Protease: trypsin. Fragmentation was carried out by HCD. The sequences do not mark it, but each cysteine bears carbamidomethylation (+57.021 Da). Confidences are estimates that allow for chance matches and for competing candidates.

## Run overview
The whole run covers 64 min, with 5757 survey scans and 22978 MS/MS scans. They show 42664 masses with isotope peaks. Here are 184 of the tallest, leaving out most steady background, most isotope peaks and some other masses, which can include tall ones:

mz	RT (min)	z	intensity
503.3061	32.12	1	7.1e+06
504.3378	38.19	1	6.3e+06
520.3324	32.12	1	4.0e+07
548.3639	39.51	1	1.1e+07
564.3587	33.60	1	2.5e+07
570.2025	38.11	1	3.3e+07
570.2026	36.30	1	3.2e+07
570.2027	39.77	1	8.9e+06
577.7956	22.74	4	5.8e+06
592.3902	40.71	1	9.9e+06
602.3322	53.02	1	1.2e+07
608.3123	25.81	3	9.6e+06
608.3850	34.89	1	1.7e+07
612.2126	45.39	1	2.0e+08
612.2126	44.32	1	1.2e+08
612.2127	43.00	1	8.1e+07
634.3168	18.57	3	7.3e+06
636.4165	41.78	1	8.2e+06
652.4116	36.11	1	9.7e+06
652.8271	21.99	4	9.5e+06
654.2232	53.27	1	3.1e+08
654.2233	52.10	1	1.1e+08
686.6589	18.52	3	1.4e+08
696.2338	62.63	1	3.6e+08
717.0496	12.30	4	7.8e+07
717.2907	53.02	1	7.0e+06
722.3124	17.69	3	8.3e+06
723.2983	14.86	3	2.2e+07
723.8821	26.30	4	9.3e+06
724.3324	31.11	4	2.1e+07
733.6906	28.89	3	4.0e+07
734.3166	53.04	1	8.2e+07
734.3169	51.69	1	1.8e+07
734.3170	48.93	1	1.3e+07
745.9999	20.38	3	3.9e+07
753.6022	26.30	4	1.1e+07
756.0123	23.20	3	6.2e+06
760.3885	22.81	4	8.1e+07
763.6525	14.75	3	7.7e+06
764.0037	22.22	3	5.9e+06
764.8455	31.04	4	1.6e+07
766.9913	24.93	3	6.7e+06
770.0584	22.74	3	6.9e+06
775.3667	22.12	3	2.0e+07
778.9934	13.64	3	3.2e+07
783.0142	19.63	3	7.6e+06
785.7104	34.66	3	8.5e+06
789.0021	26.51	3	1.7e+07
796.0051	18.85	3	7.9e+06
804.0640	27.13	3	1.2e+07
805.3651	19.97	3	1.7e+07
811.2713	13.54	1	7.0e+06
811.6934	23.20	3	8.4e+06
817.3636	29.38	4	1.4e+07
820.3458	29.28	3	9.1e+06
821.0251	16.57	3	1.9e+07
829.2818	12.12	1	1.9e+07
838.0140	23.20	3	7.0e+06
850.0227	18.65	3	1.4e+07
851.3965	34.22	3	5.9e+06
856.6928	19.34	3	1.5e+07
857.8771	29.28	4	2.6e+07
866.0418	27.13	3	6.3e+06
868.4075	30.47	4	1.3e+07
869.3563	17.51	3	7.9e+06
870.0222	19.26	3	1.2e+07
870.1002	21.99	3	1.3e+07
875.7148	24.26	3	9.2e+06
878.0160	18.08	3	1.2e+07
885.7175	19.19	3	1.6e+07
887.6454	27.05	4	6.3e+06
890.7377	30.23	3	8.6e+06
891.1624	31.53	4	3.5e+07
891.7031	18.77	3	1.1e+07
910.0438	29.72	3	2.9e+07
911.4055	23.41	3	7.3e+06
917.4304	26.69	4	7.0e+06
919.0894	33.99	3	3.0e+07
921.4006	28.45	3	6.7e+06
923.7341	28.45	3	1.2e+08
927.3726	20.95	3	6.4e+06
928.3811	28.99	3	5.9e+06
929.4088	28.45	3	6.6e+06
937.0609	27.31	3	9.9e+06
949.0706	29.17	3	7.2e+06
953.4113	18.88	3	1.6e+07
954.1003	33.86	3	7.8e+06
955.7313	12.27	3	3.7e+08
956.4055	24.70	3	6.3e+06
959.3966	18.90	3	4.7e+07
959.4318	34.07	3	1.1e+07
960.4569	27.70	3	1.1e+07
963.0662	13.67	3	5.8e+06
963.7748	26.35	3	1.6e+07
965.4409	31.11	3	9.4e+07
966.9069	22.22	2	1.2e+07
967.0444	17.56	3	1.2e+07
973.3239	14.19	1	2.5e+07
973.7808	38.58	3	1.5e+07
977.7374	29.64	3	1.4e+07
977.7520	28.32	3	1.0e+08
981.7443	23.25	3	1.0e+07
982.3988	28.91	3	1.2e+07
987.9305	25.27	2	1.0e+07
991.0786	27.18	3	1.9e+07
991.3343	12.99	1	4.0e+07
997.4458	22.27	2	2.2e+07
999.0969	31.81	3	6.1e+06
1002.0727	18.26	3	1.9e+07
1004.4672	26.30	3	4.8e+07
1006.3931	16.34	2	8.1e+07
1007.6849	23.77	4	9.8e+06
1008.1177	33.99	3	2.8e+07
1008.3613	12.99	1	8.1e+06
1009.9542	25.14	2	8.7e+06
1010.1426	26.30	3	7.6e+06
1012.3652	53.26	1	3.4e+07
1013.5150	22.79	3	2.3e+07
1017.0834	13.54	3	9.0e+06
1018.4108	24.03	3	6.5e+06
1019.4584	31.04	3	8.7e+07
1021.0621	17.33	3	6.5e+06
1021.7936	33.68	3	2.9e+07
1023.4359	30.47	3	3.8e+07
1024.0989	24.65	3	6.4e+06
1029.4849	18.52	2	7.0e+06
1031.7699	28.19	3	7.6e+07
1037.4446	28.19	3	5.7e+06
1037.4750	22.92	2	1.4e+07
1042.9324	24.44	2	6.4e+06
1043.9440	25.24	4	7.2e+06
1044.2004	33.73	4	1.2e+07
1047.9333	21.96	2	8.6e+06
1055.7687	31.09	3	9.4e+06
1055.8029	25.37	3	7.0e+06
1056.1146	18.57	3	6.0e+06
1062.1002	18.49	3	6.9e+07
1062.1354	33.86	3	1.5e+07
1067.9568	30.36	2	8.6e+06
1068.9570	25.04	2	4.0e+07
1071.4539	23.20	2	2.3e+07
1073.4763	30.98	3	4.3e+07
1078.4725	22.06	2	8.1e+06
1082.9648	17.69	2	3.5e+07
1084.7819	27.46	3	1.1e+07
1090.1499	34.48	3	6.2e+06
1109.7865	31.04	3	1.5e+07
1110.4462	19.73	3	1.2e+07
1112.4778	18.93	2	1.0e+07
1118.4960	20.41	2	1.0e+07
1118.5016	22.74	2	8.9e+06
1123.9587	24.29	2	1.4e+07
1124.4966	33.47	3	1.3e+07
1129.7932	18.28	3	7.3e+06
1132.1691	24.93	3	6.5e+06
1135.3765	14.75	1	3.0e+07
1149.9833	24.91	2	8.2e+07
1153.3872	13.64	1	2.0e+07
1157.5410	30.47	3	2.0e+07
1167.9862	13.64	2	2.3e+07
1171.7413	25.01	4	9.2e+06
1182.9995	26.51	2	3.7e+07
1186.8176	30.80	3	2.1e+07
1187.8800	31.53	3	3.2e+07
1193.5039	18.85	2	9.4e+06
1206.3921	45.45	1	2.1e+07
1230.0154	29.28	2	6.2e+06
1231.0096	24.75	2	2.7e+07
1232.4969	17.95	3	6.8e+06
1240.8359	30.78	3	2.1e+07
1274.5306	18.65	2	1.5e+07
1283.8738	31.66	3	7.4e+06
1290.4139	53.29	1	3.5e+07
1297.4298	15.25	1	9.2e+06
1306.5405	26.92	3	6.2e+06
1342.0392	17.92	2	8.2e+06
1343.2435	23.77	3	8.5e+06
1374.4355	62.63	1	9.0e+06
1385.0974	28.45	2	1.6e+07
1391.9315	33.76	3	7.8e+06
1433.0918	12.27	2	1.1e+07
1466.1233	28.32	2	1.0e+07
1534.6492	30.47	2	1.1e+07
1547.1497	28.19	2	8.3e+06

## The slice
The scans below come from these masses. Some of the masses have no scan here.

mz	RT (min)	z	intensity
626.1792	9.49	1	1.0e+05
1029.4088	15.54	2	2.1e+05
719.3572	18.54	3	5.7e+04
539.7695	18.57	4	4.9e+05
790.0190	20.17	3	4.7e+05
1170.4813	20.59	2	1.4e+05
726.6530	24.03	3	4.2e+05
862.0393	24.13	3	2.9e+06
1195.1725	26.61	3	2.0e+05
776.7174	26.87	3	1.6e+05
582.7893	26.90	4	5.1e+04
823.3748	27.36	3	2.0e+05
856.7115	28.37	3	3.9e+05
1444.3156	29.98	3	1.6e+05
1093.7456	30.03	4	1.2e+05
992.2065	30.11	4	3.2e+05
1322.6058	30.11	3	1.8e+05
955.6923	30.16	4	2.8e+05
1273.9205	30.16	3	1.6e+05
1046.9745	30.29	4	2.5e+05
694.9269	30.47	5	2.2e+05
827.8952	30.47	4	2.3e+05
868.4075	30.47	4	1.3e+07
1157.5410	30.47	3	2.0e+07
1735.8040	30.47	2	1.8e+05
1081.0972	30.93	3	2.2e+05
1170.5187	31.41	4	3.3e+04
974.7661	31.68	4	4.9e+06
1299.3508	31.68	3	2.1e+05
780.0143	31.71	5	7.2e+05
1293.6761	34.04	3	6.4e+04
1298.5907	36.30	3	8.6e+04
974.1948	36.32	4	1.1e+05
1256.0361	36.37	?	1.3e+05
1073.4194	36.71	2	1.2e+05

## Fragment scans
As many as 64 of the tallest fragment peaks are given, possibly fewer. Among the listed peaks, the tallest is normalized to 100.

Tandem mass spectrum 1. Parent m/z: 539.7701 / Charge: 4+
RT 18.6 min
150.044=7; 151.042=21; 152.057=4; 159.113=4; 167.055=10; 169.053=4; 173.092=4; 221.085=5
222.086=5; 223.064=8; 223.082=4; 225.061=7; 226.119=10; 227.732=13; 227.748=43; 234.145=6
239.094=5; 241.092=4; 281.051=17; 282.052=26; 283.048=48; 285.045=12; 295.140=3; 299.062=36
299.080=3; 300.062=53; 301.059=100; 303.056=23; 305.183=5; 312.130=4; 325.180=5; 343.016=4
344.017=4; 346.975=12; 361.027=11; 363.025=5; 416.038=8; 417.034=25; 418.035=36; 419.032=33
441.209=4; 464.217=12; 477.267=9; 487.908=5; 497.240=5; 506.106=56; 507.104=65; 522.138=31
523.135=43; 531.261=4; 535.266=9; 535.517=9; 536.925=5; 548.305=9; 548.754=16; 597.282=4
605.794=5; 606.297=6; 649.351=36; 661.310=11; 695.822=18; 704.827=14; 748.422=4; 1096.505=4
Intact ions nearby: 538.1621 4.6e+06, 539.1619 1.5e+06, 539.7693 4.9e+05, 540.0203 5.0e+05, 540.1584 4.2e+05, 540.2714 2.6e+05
Plausible peptides:
- SSHGSSKPQEAPQSVTATAASK, 90%
Peak assignments: y2 234.15 | y3 305.18 | y5 477.27 | y6 548.31 | y7 649.35 | y7^2 325.18 | y8 748.42 | b3 312.13 | b11 1096.51 | b11^2 548.75 | b12^2 597.28 | b13^2 661.31 | b13^3 441.21 | b14^2 704.83 | b16^3 536.93 | b14-18^2 695.82 | p-18^4 535.27 | p-17^4 535.52

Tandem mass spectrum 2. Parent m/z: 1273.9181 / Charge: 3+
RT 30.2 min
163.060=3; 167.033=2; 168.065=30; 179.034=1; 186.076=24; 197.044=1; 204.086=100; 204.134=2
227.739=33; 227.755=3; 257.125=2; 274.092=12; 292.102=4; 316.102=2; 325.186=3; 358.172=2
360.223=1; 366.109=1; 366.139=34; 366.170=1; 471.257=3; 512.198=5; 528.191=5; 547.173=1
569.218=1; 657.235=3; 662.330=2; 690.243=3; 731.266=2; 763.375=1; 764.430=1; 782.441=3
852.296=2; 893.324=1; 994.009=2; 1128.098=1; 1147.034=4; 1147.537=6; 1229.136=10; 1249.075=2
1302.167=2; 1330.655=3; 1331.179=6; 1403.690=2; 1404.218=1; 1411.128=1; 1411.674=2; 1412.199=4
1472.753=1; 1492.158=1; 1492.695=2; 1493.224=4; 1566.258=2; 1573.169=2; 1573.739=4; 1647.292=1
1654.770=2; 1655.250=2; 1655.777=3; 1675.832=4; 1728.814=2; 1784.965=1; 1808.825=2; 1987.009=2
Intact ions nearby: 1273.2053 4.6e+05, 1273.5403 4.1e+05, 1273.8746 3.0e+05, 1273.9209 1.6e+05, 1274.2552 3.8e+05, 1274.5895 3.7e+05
Plausible peptides:
- ITQQPLTPASQVNLTCQVQK plus an N-glycan near 1566 Da; its composition is open, 90%
Peak assignments: y5 662.33 | y6 763.38 | y13 1472.75 | b4 471.26 | b7 782.44 | b3-18 325.19 | b7-18 764.43 | HexNAc-2H2O 168.07 | HexNAc-H2O 186.08 | HexNAc 204.09 | HexHexNAc 366.14 | HexHexNAcFuc 512.20 | Hex2HexNAc 528.19 | Y1^2 1229.14 | Y1+Fuc^2 1302.17 | QQ internal 257.13 | TQQ internal 358.17

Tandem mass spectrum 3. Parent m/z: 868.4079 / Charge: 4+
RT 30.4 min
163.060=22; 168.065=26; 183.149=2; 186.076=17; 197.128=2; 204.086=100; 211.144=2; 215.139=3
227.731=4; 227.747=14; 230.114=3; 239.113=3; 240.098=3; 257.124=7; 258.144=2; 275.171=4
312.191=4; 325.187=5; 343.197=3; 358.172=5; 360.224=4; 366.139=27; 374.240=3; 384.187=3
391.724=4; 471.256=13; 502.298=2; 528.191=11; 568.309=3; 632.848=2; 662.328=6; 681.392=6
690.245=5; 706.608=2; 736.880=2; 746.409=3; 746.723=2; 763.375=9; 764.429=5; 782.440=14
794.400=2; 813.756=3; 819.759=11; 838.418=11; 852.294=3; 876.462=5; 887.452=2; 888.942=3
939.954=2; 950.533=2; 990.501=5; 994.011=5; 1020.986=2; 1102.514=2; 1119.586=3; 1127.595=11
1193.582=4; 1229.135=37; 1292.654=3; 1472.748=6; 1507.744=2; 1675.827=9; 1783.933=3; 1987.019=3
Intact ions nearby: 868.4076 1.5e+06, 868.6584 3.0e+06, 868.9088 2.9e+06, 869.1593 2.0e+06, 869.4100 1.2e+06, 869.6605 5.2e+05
Plausible peptides:
- ITQQPLTPASQVN(HexNAc2Hex5)LTCQVQK, 90%
Peak assignments: y2 275.17 | y3 374.24 | y4 502.30 | y5 662.33 | y6 763.38 | y7 876.46 | y8 990.50 | y13 1472.75 | y13^2 736.88 | y16 1783.93 | b2 215.14 | b3 343.20 | b4 471.26 | b5 568.31 | b6 681.39 | b7 782.44 | b9 950.53 | y2-17 258.14 | b2-18 197.13 | b3-18 325.19 | b7-18 764.43 | HexNAc-2H2O 168.07 | HexNAc-H2O 186.08 | HexNAc 204.09 | HexHexNAc 366.14 | Hex2HexNAc 528.19 | Y1^3 819.76 | Y2^3 887.45 | Y0^2 1127.60 | Y1^2 1229.14 | PL-28 internal 183.15 | PL internal 211.14 | TQ internal 230.11 | QQ internal 257.12 | PLT internal 312.19 | TQQ internal 358.17 | PASQ internal 384.19

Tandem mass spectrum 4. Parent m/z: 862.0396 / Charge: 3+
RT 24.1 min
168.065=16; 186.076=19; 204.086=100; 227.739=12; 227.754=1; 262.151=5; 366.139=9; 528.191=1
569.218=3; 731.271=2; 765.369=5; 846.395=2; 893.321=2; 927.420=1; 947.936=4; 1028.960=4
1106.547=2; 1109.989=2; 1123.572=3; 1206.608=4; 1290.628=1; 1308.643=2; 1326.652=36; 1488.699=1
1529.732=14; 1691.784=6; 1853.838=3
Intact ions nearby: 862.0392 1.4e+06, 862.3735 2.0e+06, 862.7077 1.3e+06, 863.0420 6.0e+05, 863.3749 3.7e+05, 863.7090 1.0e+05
Plausible peptides: unknown

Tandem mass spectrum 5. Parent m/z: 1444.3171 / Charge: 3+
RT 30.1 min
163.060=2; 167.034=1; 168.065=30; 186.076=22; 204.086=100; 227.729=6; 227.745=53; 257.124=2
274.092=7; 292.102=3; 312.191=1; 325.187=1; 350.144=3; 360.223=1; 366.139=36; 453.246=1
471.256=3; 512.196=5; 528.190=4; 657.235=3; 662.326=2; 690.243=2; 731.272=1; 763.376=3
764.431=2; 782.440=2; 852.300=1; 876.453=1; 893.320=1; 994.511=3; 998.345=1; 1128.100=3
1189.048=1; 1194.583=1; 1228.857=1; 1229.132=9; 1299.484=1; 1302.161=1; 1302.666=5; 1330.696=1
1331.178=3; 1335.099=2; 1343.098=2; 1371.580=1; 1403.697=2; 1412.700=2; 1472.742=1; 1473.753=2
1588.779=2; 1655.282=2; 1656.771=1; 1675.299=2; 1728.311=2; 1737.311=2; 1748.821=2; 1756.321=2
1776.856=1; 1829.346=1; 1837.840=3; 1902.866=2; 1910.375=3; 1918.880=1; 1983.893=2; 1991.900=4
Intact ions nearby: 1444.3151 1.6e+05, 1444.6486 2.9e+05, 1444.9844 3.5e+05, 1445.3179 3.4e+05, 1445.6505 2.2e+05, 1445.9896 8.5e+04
Plausible peptides:
- ITQQPLTPASQVNLTCQVQK with an N-glycan of about 2077 Da, composition not settled, 90%
Peak assignments: y5 662.33 | y6 763.38 | y7 876.45 | y13 1472.74 | b4 471.26 | b7 782.44 | b3-18 325.19 | b4-18 453.25 | b7-18 764.43 | HexNAc-2H2O 168.07 | HexNAc-H2O 186.08 | HexNAc 204.09 | HexHexNAc 366.14 | HexHexNAcFuc 512.20 | Hex2HexNAc 528.19 | Y1^2 1229.13 | Y1+Fuc^2 1302.16 | Y2+Fuc^2 1403.70 | QQ internal 257.12 | PLT internal 312.19 | y13 M+1 1473.75

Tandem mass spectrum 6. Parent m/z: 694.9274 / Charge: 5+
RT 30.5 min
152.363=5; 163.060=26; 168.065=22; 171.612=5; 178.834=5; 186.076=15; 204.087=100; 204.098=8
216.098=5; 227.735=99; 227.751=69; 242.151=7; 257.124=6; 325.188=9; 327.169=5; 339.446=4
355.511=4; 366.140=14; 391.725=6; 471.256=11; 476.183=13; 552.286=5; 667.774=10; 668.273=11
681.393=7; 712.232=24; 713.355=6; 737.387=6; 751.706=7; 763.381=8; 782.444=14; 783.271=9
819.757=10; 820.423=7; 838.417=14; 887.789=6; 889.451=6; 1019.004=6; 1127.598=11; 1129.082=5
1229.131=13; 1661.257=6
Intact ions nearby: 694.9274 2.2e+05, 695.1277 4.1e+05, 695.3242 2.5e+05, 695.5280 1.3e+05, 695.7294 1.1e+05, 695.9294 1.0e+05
Plausible peptides:
- ITQQPLTPASQVN(HexNAc2Hex5)LTCQVQK, 90%
Peak assignments: y6 763.38 | b4 471.26 | b6 681.39 | b7 782.44 | b3-18 325.19 | HexNAc-2H2O 168.07 | HexNAc-H2O 186.08 | HexNAc 204.09 | HexHexNAc 366.14 | Y1^3 819.76 | Y0^2 1127.60 | Y1^2 1229.13

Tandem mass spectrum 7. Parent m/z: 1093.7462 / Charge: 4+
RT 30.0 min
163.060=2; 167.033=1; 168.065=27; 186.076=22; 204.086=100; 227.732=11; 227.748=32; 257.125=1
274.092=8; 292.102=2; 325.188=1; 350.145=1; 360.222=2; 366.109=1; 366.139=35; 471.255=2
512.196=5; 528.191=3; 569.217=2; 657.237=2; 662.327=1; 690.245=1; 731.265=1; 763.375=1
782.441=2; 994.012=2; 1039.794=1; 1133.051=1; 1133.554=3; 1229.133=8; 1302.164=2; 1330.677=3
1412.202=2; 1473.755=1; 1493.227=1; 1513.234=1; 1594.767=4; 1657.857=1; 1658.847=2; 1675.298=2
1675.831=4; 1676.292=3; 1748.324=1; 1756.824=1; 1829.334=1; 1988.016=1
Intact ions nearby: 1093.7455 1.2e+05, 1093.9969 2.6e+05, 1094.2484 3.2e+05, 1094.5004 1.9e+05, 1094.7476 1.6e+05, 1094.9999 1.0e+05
Plausible peptides:
- ITQQPLTPASQVNLTCQVQK, glycosylated (about 2118 Da of glycan, composition uncertain), 90%
Peak assignments: y5 662.33 | y6 763.38 | b4 471.26 | b7 782.44 | b3-18 325.19 | HexNAc-2H2O 168.07 | HexNAc-H2O 186.08 | HexNAc 204.09 | HexHexNAc 366.14 | HexHexNAcFuc 512.20 | Hex2HexNAc 528.19 | Y1^2 1229.13 | Y1+Fuc^2 1302.16 | Y2^2 1330.68 | QQ internal 257.13

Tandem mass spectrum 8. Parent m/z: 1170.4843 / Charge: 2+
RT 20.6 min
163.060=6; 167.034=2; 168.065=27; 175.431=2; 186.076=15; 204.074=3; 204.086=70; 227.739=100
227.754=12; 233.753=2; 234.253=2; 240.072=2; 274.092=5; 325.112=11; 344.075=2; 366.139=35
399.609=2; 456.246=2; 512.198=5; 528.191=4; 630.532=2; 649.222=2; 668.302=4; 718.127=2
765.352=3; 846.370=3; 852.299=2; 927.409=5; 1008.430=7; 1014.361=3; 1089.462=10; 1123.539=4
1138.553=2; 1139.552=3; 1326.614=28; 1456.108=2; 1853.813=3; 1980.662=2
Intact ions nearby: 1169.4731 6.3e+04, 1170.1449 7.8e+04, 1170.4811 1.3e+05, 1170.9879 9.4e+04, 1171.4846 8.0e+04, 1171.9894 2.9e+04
Plausible peptides: unassigned

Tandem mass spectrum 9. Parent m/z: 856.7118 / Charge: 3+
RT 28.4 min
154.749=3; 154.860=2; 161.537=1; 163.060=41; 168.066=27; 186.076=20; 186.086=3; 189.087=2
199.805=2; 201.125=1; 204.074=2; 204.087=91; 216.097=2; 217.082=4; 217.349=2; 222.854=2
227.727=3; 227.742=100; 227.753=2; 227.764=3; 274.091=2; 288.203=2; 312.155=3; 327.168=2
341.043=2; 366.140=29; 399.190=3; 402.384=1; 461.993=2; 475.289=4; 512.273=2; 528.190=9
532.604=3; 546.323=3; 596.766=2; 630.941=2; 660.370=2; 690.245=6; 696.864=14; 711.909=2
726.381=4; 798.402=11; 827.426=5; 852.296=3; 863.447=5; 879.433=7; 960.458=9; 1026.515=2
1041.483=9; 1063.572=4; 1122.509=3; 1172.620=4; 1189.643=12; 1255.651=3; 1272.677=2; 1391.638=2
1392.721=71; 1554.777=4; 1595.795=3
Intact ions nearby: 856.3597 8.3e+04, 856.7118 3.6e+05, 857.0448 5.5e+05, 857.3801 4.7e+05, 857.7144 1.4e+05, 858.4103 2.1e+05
Plausible peptides:
- DTLSIN(HexNAc2Hex6)ATNIK, 90%
Peak assignments: y4 475.29 | y5 546.32 | y6 660.37 | b2 217.08 | b3-18 312.16 | b4-18 399.19 | b5-18 512.27 | b8-18 798.40 | b10-17 1026.52 | a2 189.09 | HexNAc-2H2O 168.07 | HexNAc-H2O 186.08 | HexNAc 204.09 | HexHexNAc 366.14 | Hex2HexNAc 528.19 | Y2^3 532.60 | Y1^2 696.86 | Y3^2 879.43 | Y4^2 960.46 | Y5^2 1041.48 | Y0 1189.64 | Y1 1392.72 | Y2 1595.80 | NA internal 186.09 | LS internal 201.13 | TN internal 216.10

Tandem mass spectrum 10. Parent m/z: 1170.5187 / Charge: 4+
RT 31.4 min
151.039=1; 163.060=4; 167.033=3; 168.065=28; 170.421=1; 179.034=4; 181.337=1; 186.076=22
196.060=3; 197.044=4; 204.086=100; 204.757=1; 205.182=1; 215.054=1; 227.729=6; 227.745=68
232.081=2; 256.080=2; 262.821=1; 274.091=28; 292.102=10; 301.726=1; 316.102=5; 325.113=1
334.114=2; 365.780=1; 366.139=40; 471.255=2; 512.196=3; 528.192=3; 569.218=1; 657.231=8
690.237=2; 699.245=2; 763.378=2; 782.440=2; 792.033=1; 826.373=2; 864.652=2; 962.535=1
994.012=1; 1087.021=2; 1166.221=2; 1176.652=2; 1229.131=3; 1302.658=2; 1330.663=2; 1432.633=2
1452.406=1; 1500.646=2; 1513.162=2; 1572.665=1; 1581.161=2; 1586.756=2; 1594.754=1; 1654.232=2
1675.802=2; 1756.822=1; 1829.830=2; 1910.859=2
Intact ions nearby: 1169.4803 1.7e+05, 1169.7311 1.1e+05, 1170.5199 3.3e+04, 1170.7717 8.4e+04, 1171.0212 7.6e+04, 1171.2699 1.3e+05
Plausible peptides: no peptide assigned

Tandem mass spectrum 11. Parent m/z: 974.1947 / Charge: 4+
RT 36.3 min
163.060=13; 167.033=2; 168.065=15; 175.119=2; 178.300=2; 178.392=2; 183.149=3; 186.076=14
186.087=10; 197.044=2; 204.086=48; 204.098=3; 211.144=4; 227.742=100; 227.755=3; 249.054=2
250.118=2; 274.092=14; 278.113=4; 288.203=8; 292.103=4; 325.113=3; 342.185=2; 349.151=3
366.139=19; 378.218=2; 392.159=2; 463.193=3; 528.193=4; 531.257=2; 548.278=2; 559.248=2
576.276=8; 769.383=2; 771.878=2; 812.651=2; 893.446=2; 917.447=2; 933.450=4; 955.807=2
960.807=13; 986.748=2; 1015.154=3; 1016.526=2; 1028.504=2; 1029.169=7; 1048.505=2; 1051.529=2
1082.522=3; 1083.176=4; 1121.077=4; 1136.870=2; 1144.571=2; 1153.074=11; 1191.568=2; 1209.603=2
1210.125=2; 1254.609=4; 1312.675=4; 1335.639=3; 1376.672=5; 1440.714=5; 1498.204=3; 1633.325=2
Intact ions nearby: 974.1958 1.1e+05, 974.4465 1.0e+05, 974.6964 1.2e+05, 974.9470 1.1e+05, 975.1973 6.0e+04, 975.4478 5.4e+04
Plausible peptides:
- ANYNLPIMVTDSGKPPM(ox)TNITDLR plus an N-glycan near 1216 Da; its composition is open, 90%
Peak assignments: y1 175.12 | y2 288.20 | y19^2 1051.53 | b2 186.09 | b3 349.15 | b4 463.19 | b5 576.28 | b8 917.45 | b9 1016.53 | y14-18^2 771.88 | b5-17 559.25 | b7-17 769.38 | a5 548.28 | HexNAc-2H2O 168.07 | HexNAc-H2O 186.08 | HexNAc 204.09 | HexHexNAc 366.14 | Hex2HexNAc 528.19 | Y1^3 960.81 | Y2^3 1028.50 | Y3^3 1082.52 | Y1^2 1440.71 | LP-28 internal 183.15 | LP internal 211.14 | NY-28 internal 250.12 | NY internal 278.11 | PIM internal 342.19 | NYN internal 392.16

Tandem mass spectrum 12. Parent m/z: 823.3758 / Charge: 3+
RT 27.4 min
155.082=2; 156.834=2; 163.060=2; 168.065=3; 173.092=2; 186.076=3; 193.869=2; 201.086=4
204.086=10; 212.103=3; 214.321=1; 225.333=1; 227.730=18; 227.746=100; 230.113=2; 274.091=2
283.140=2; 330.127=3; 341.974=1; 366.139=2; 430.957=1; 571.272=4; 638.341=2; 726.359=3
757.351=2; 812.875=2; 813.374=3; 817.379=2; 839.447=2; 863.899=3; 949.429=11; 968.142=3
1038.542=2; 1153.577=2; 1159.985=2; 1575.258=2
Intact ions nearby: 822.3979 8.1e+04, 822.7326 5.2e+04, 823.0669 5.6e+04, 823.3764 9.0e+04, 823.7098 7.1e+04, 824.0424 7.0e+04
Plausible peptides:
- AEEAGIGDTPNMEDQAAGHVTQAR, 90%
Peak assignments: y8 839.45 | y10 1038.54 | y11 1153.58 | y15^2 812.88 | y18^2 949.43 | b2 201.09 | b3 330.13 | b6 571.27 | a2 173.09 | p-18^3 817.38 | y15^2 M+1 813.37

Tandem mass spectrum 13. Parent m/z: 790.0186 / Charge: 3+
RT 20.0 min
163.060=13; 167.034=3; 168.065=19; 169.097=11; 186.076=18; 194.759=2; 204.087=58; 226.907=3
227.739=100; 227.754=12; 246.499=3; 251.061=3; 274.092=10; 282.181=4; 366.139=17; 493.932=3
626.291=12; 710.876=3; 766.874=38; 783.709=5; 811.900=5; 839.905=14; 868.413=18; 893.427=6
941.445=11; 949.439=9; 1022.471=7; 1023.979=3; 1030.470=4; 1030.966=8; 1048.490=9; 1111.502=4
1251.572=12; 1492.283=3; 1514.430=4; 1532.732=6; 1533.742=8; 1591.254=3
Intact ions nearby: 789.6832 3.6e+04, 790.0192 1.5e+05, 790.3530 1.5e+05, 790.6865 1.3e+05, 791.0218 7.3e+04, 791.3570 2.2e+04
Plausible peptides: no peptide assigned

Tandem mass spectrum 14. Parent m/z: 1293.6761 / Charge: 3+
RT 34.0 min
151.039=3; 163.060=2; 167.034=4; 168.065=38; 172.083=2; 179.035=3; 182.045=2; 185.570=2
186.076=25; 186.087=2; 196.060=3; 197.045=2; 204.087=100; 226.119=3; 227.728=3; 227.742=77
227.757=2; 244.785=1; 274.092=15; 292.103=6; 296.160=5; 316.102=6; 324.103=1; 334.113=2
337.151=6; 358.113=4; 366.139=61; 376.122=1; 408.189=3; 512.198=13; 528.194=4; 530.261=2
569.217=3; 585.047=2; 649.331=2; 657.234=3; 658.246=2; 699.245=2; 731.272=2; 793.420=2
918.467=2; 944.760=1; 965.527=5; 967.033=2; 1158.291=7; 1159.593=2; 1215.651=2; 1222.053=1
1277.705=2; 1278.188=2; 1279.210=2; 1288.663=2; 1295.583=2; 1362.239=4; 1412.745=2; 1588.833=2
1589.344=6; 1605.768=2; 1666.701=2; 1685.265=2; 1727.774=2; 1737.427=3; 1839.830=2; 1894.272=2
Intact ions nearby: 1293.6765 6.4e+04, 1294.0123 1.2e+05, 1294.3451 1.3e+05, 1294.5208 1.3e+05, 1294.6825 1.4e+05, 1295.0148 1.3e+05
Plausible peptides:
- (pyro)-QPQAPPTPQQTPAPQTQGLPTQAQATPQHQQQLLLK, 60%
- none of these, 40%
Peak assignments: y17^2 965.53 | y23^2 1277.71 | y29^2 1588.83 | b3 337.15 | b4 408.19 | y29^2 M+1 1589.34

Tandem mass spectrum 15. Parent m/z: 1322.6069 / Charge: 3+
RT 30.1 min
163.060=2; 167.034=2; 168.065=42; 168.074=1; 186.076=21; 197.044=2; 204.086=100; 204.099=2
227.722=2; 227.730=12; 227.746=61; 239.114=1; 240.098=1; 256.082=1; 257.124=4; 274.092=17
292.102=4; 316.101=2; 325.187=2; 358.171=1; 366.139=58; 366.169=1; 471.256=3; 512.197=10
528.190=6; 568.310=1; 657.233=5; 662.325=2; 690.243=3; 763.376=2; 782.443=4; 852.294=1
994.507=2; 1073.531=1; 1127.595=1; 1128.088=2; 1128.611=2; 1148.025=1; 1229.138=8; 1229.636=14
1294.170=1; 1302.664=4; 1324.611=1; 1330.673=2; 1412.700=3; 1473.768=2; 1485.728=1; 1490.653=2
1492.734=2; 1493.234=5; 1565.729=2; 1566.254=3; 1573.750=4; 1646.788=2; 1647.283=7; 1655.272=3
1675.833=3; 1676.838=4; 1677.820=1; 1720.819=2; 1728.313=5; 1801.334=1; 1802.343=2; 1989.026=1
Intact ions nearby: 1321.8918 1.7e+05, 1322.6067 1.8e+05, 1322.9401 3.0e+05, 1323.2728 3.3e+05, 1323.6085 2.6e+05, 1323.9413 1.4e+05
Plausible peptides:
- ITQQPLTPASQVNLTCQVQK, glycosylated (about 1712 Da of glycan, composition uncertain), 90%
Peak assignments: y5 662.33 | y6 763.38 | b4 471.26 | b5 568.31 | b7 782.44 | b3-18 325.19 | HexNAc-2H2O 168.07 | HexNAc-H2O 186.08 | HexNAc 204.09 | HexHexNAc 366.14 | HexHexNAcFuc 512.20 | Hex2HexNAc 528.19 | Y0^2 1127.60 | Y1^2 1229.14 | Y2^2 1330.67 | Y4^2 1492.73 | Y5^2 1573.75 | QQ internal 257.12 | TQQ internal 358.17 | Y0^2 M+1 1128.09 | Y1^2 M+1 1229.64 | Y4^2 M+1 1493.23

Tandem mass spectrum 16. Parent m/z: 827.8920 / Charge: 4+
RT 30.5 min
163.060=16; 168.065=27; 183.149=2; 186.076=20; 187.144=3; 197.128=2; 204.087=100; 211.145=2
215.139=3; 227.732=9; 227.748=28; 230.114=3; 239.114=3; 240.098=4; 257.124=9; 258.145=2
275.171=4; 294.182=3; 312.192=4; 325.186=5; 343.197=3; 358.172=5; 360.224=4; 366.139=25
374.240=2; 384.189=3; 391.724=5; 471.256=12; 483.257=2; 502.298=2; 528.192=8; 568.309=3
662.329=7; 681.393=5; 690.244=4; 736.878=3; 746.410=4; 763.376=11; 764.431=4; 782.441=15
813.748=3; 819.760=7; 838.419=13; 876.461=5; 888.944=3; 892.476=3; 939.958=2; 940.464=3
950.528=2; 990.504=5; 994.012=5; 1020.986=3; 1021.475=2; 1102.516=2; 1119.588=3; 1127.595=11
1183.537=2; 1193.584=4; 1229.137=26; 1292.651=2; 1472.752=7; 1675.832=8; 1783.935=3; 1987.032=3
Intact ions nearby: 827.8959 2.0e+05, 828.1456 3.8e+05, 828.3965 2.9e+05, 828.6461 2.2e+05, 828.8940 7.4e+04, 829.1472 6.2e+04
Plausible peptides:
- ITQQPLTPASQVN(HexNAc2Hex4)LTCQVQK, 90%
Peak assignments: y2 275.17 | y3 374.24 | y4 502.30 | y5 662.33 | y6 763.38 | y7 876.46 | y8 990.50 | y13 1472.75 | y13^2 736.88 | y16 1783.94 | y16^2 892.48 | b2 215.14 | b3 343.20 | b4 471.26 | b5 568.31 | b6 681.39 | b7 782.44 | b9 950.53 | y2-17 258.15 | b2-18 197.13 | b3-18 325.19 | b7-18 764.43 | a2 187.14 | HexNAc-2H2O 168.07 | HexNAc-H2O 186.08 | HexNAc 204.09 | HexHexNAc 366.14 | Hex2HexNAc 528.19 | Y1^3 819.76 | Y0^2 1127.60 | Y1^2 1229.14 | PL-28 internal 183.15 | PL internal 211.15 | TQ internal 230.11 | QQ internal 257.12 | PLT-18 internal 294.18 | PLT internal 312.19 | TQQ internal 358.17 | PASQ internal 384.19 | PASQV internal 483.26

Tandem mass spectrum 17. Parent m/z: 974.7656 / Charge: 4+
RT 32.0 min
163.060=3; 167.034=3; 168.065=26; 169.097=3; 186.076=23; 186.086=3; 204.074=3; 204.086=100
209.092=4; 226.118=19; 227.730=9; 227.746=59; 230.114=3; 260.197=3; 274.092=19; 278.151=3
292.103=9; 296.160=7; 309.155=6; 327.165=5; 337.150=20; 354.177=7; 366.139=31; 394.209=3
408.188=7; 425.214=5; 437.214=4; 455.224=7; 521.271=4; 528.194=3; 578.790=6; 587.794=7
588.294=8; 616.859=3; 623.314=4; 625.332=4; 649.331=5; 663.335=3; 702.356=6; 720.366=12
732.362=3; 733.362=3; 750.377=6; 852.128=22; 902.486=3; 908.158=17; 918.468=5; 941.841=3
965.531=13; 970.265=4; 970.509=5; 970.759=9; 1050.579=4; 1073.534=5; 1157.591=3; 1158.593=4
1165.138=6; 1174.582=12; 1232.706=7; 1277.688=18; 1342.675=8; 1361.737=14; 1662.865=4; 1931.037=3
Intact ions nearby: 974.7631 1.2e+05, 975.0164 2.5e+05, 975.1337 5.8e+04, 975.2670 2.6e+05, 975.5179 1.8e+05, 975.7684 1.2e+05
Plausible peptides:
- QPQAPPTPQQTPAPQTQGLPTQAQATPQHQQQLLLK, 90%
Peak assignments: y2 260.20 | y10 1232.71 | y10^2 616.86 | y17^2 965.53 | y19^2 1050.58 | y21^2 1165.14 | y23^2 1277.69 | y23^3 852.13 | y25^2 1361.74 | y25^3 908.16 | y26^3 941.84 | b2 226.12 | b3 354.18 | b4 425.21 | b7 720.37 | b10 1073.53 | b11 1174.58 | b13 1342.68 | b2-17 209.09 | b3-17 337.15 | b4-17 408.19 | b7-18 702.36 | p-18^4 970.27 | p-17^4 970.51 | PPT-18 internal 278.15 | PPT internal 296.16 | TPQ-18 internal 309.16 | TPQ internal 327.17 | PQAP internal 394.21 | TPQQ internal 455.22 | PPTPQ internal 521.27 | PQQTPA internal 623.31 | PQTQGL internal 625.33 | PPTPQQ internal 649.33 | p-17^4 M+1 970.76

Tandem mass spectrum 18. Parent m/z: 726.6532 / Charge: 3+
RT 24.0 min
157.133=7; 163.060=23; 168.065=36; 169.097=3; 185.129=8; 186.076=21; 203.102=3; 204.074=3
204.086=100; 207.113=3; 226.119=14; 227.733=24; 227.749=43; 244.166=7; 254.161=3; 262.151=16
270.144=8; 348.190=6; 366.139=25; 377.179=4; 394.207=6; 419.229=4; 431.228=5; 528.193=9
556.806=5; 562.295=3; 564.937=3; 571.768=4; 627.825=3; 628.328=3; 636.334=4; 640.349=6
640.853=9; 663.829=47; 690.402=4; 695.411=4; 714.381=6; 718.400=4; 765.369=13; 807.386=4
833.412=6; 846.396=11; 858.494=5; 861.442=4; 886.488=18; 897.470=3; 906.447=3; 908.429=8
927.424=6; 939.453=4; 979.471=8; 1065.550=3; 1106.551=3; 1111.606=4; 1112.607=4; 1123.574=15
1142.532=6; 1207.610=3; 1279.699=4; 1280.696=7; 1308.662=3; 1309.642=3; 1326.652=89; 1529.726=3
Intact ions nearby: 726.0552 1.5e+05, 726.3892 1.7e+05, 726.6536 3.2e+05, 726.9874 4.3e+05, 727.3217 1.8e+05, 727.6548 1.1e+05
Plausible peptides:
- LAYATIN(HexNAc2Hex4)DSR, 90%
Peak assignments: y2 262.15 | y3 377.18 | y8 939.45 | b2 185.13 | b3 348.19 | b4 419.23 | a2 157.13 | HexNAc-2H2O 168.07 | HexNAc-H2O 186.08 | HexNAc 204.09 | HexHexNAc 366.14 | Hex2HexNAc 528.19 | Y0^2 562.30 | Y1^2 663.83 | Y2^2 765.37 | Y3^2 846.40 | Y4^2 927.42 | Y0 1123.57 | Y1 1326.65 | Y2 1529.73

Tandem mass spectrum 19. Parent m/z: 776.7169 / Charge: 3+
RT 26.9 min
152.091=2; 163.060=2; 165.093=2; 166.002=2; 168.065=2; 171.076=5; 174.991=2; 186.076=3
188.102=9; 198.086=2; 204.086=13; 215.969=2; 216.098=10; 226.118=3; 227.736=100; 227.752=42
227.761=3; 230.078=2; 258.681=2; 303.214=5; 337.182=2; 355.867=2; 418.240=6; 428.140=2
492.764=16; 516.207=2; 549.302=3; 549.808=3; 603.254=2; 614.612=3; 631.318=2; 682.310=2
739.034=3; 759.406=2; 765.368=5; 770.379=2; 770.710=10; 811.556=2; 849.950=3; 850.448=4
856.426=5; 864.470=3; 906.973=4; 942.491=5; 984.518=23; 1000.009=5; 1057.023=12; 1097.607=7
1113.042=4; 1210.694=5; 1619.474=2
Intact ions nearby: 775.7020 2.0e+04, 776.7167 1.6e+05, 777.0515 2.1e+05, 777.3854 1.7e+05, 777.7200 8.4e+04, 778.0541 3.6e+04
Plausible peptides:
- NTNDANSCQIIIPQNQVN(deam)RK, 95%
Peak assignments: y2 303.21 | y3 418.24 | y6 759.41 | y8 984.52 | y8^2 492.76 | y9 1097.61 | y9^2 549.30 | y10 1210.69 | y14^2 849.95 | y15^2 906.97 | y16^2 942.49 | y17^2 1000.01 | y18^2 1057.02 | b2 216.10 | b5 516.21 | b2-18 198.09 | b4-17 428.14 | a2 188.10 | p-18^3 770.71 | y9^2 M+1 549.81 | y14^2 M+1 850.45

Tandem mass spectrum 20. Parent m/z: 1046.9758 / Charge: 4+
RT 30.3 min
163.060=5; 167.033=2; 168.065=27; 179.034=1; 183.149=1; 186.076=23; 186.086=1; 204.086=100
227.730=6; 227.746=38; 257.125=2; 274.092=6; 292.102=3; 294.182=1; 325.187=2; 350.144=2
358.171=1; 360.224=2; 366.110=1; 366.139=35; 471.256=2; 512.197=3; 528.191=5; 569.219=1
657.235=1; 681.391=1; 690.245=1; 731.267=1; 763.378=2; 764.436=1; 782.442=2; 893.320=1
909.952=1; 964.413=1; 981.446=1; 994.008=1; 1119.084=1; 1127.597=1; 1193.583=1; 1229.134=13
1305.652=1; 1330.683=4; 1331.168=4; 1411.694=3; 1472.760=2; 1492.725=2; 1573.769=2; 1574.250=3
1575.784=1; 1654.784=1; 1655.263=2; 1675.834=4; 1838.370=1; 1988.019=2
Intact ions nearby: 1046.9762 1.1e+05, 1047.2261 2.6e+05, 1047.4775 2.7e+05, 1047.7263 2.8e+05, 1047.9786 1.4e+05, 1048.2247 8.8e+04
Plausible peptides:
- ITQQPLTPASQVNLTCQVQK plus an N-glycan near 1931 Da; its composition is open, 90%
Peak assignments: y6 763.38 | y13 1472.76 | b4 471.26 | b6 681.39 | b7 782.44 | b3-18 325.19 | b7-18 764.44 | HexNAc-2H2O 168.07 | HexNAc-H2O 186.08 | HexNAc 204.09 | HexHexNAc 366.14 | HexHexNAcFuc 512.20 | Hex2HexNAc 528.19 | Y0^2 1127.60 | Y1^2 1229.13 | Y2^2 1330.68 | Y3^2 1411.69 | Y4^2 1492.73 | Y5^2 1573.77 | QQ internal 257.13 | TQQ internal 358.17

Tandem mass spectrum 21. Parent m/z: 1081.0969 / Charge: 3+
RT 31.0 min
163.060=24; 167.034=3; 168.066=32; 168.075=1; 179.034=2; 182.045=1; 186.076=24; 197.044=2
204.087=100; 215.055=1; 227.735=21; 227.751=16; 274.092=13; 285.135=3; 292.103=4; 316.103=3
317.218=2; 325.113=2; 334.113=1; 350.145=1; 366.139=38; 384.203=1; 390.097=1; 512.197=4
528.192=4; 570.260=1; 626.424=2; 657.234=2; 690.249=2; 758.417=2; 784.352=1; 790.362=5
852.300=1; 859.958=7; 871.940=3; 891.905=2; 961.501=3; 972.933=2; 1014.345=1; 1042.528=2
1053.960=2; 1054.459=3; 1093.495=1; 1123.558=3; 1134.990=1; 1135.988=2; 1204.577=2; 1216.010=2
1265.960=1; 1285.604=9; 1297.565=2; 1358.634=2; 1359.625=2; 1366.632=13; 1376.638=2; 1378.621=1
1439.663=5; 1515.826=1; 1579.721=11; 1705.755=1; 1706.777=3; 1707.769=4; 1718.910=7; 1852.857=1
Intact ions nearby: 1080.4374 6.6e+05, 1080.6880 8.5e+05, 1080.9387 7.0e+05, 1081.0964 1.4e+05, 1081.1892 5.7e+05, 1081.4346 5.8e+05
Plausible peptides:
- TNYTIDVYEMK plus an N-glycan near 1865 Da; its composition is open, 90%
Peak assignments: y4 570.26 | y6 784.35 | b7-17 790.36 | HexNAc-2H2O 168.07 | HexNAc-H2O 186.08 | HexNAc 204.09 | HexHexNAc 366.14 | Hex2HexNAc 528.19 | Y2^2 891.91 | Y3^2 972.93 | Y4^2 1053.96 | Y5^2 1134.99 | Y0 1376.64 | Y1 1579.72 | Y4^2 M+1 1054.46

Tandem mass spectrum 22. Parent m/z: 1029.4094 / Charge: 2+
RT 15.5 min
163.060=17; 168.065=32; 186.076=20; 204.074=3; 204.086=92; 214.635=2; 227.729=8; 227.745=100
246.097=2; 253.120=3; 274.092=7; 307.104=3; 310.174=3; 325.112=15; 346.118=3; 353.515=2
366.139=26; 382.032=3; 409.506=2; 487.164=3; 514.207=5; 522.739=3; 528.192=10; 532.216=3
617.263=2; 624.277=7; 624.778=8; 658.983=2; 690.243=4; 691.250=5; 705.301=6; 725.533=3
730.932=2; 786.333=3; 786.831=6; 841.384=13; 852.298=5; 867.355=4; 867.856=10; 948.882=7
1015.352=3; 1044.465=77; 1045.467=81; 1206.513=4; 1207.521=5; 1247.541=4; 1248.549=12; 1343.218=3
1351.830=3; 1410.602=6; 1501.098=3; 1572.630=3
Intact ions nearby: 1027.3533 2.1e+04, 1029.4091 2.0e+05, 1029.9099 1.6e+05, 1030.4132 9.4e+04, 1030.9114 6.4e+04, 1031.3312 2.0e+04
Plausible peptides:
- AN(HexNAc2Hex5)CSVYK, 90%
Peak assignments: y2 310.17 | b3 346.12 | b5 532.22 | b5-18 514.21 | HexNAc-2H2O 168.07 | HexNAc-H2O 186.08 | HexNAc 204.09 | HexHexNAc 366.14 | Y1^2 522.74 | Hex2HexNAc 528.19 | Y2^2 624.28 | Y3^2 705.30 | Y4^2 786.33 | Y0 841.38 | Y5^2 867.36 | Y1 1044.47 | Y2 1247.54 | Y2^2 M+1 624.78 | Y1 M+1 1045.47

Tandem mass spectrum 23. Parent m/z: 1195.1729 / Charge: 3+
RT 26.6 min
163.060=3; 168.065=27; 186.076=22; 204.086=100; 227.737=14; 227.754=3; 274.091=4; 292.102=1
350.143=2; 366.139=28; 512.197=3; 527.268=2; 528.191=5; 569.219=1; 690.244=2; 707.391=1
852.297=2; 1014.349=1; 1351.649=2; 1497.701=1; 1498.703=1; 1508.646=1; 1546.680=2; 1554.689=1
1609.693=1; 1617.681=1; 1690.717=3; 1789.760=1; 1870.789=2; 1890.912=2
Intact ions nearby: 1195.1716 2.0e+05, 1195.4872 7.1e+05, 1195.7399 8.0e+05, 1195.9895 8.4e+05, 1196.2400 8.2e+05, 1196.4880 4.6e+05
Plausible peptides: unidentified

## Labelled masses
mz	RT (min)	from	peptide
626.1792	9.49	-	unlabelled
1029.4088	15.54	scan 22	AN(HexNAc2Hex5)CSVYK
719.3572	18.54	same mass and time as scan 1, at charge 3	SSHGSSKPQEAPQSVTATAASK
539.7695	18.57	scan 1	SSHGSSKPQEAPQSVTATAASK
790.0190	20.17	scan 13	unlabelled
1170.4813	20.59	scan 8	unlabelled
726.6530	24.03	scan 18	LAYATIN(HexNAc2Hex4)DSR
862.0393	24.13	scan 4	unlabelled
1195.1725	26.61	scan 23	unlabelled
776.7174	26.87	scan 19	NTNDANSCQIIIPQNQVN(deam)RK
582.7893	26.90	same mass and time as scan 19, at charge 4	NTNDANSCQIIIPQNQVN(deam)RK
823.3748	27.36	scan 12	AEEAGIGDTPNMEDQAAGHVTQAR
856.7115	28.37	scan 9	DTLSIN(HexNAc2Hex6)ATNIK
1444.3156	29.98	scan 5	ITQQPLTPASQVNLTCQVQK carrying about 2077 Da of N-glycan of unsettled composition
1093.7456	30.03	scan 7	ITQQPLTPASQVNLTCQVQK carrying about 2118 Da of N-glycan of unsettled composition
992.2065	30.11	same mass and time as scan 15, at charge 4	ITQQPLTPASQVNLTCQVQK carrying about 1712 Da of N-glycan of unsettled composition
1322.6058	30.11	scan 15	ITQQPLTPASQVNLTCQVQK, glycosylated (about 1712 Da of glycan, composition uncertain)
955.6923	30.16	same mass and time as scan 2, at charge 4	ITQQPLTPASQVNLTCQVQK carrying about 1566 Da of N-glycan of unsettled composition
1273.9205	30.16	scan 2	ITQQPLTPASQVNLTCQVQK, glycosylated (about 1566 Da of glycan, composition uncertain)
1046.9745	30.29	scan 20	ITQQPLTPASQVNLTCQVQK plus an N-glycan near 1931 Da; its composition is open
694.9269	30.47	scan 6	ITQQPLTPASQVN(HexNAc2Hex5)LTCQVQK
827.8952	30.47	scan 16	ITQQPLTPASQVN(HexNAc2Hex4)LTCQVQK
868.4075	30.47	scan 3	ITQQPLTPASQVN(HexNAc2Hex5)LTCQVQK
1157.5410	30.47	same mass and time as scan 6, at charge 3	ITQQPLTPASQVN(HexNAc2Hex5)LTCQVQK
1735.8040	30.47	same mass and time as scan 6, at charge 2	ITQQPLTPASQVN(HexNAc2Hex5)LTCQVQK
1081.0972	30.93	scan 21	TNYTIDVYEMK carrying about 1865 Da of N-glycan of unsettled composition
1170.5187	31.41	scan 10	unlabelled
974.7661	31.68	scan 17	QPQAPPTPQQTPAPQTQGLPTQAQATPQHQQQLLLK
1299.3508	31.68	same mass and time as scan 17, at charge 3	QPQAPPTPQQTPAPQTQGLPTQAQATPQHQQQLLLK
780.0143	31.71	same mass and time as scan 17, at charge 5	QPQAPPTPQQTPAPQTQGLPTQAQATPQHQQQLLLK
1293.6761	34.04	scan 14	(pyro)-QPQAPPTPQQTPAPQTQGLPTQAQATPQHQQQLLLK (uncertain)
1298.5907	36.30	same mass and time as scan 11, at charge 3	ANYNLPIMVTDSGKPPM(ox)TNITDLR, glycosylated (about 1216 Da of glycan, composition uncertain)
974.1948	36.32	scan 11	ANYNLPIMVTDSGKPPM(ox)TNITDLR carrying about 1216 Da of N-glycan of unsettled composition
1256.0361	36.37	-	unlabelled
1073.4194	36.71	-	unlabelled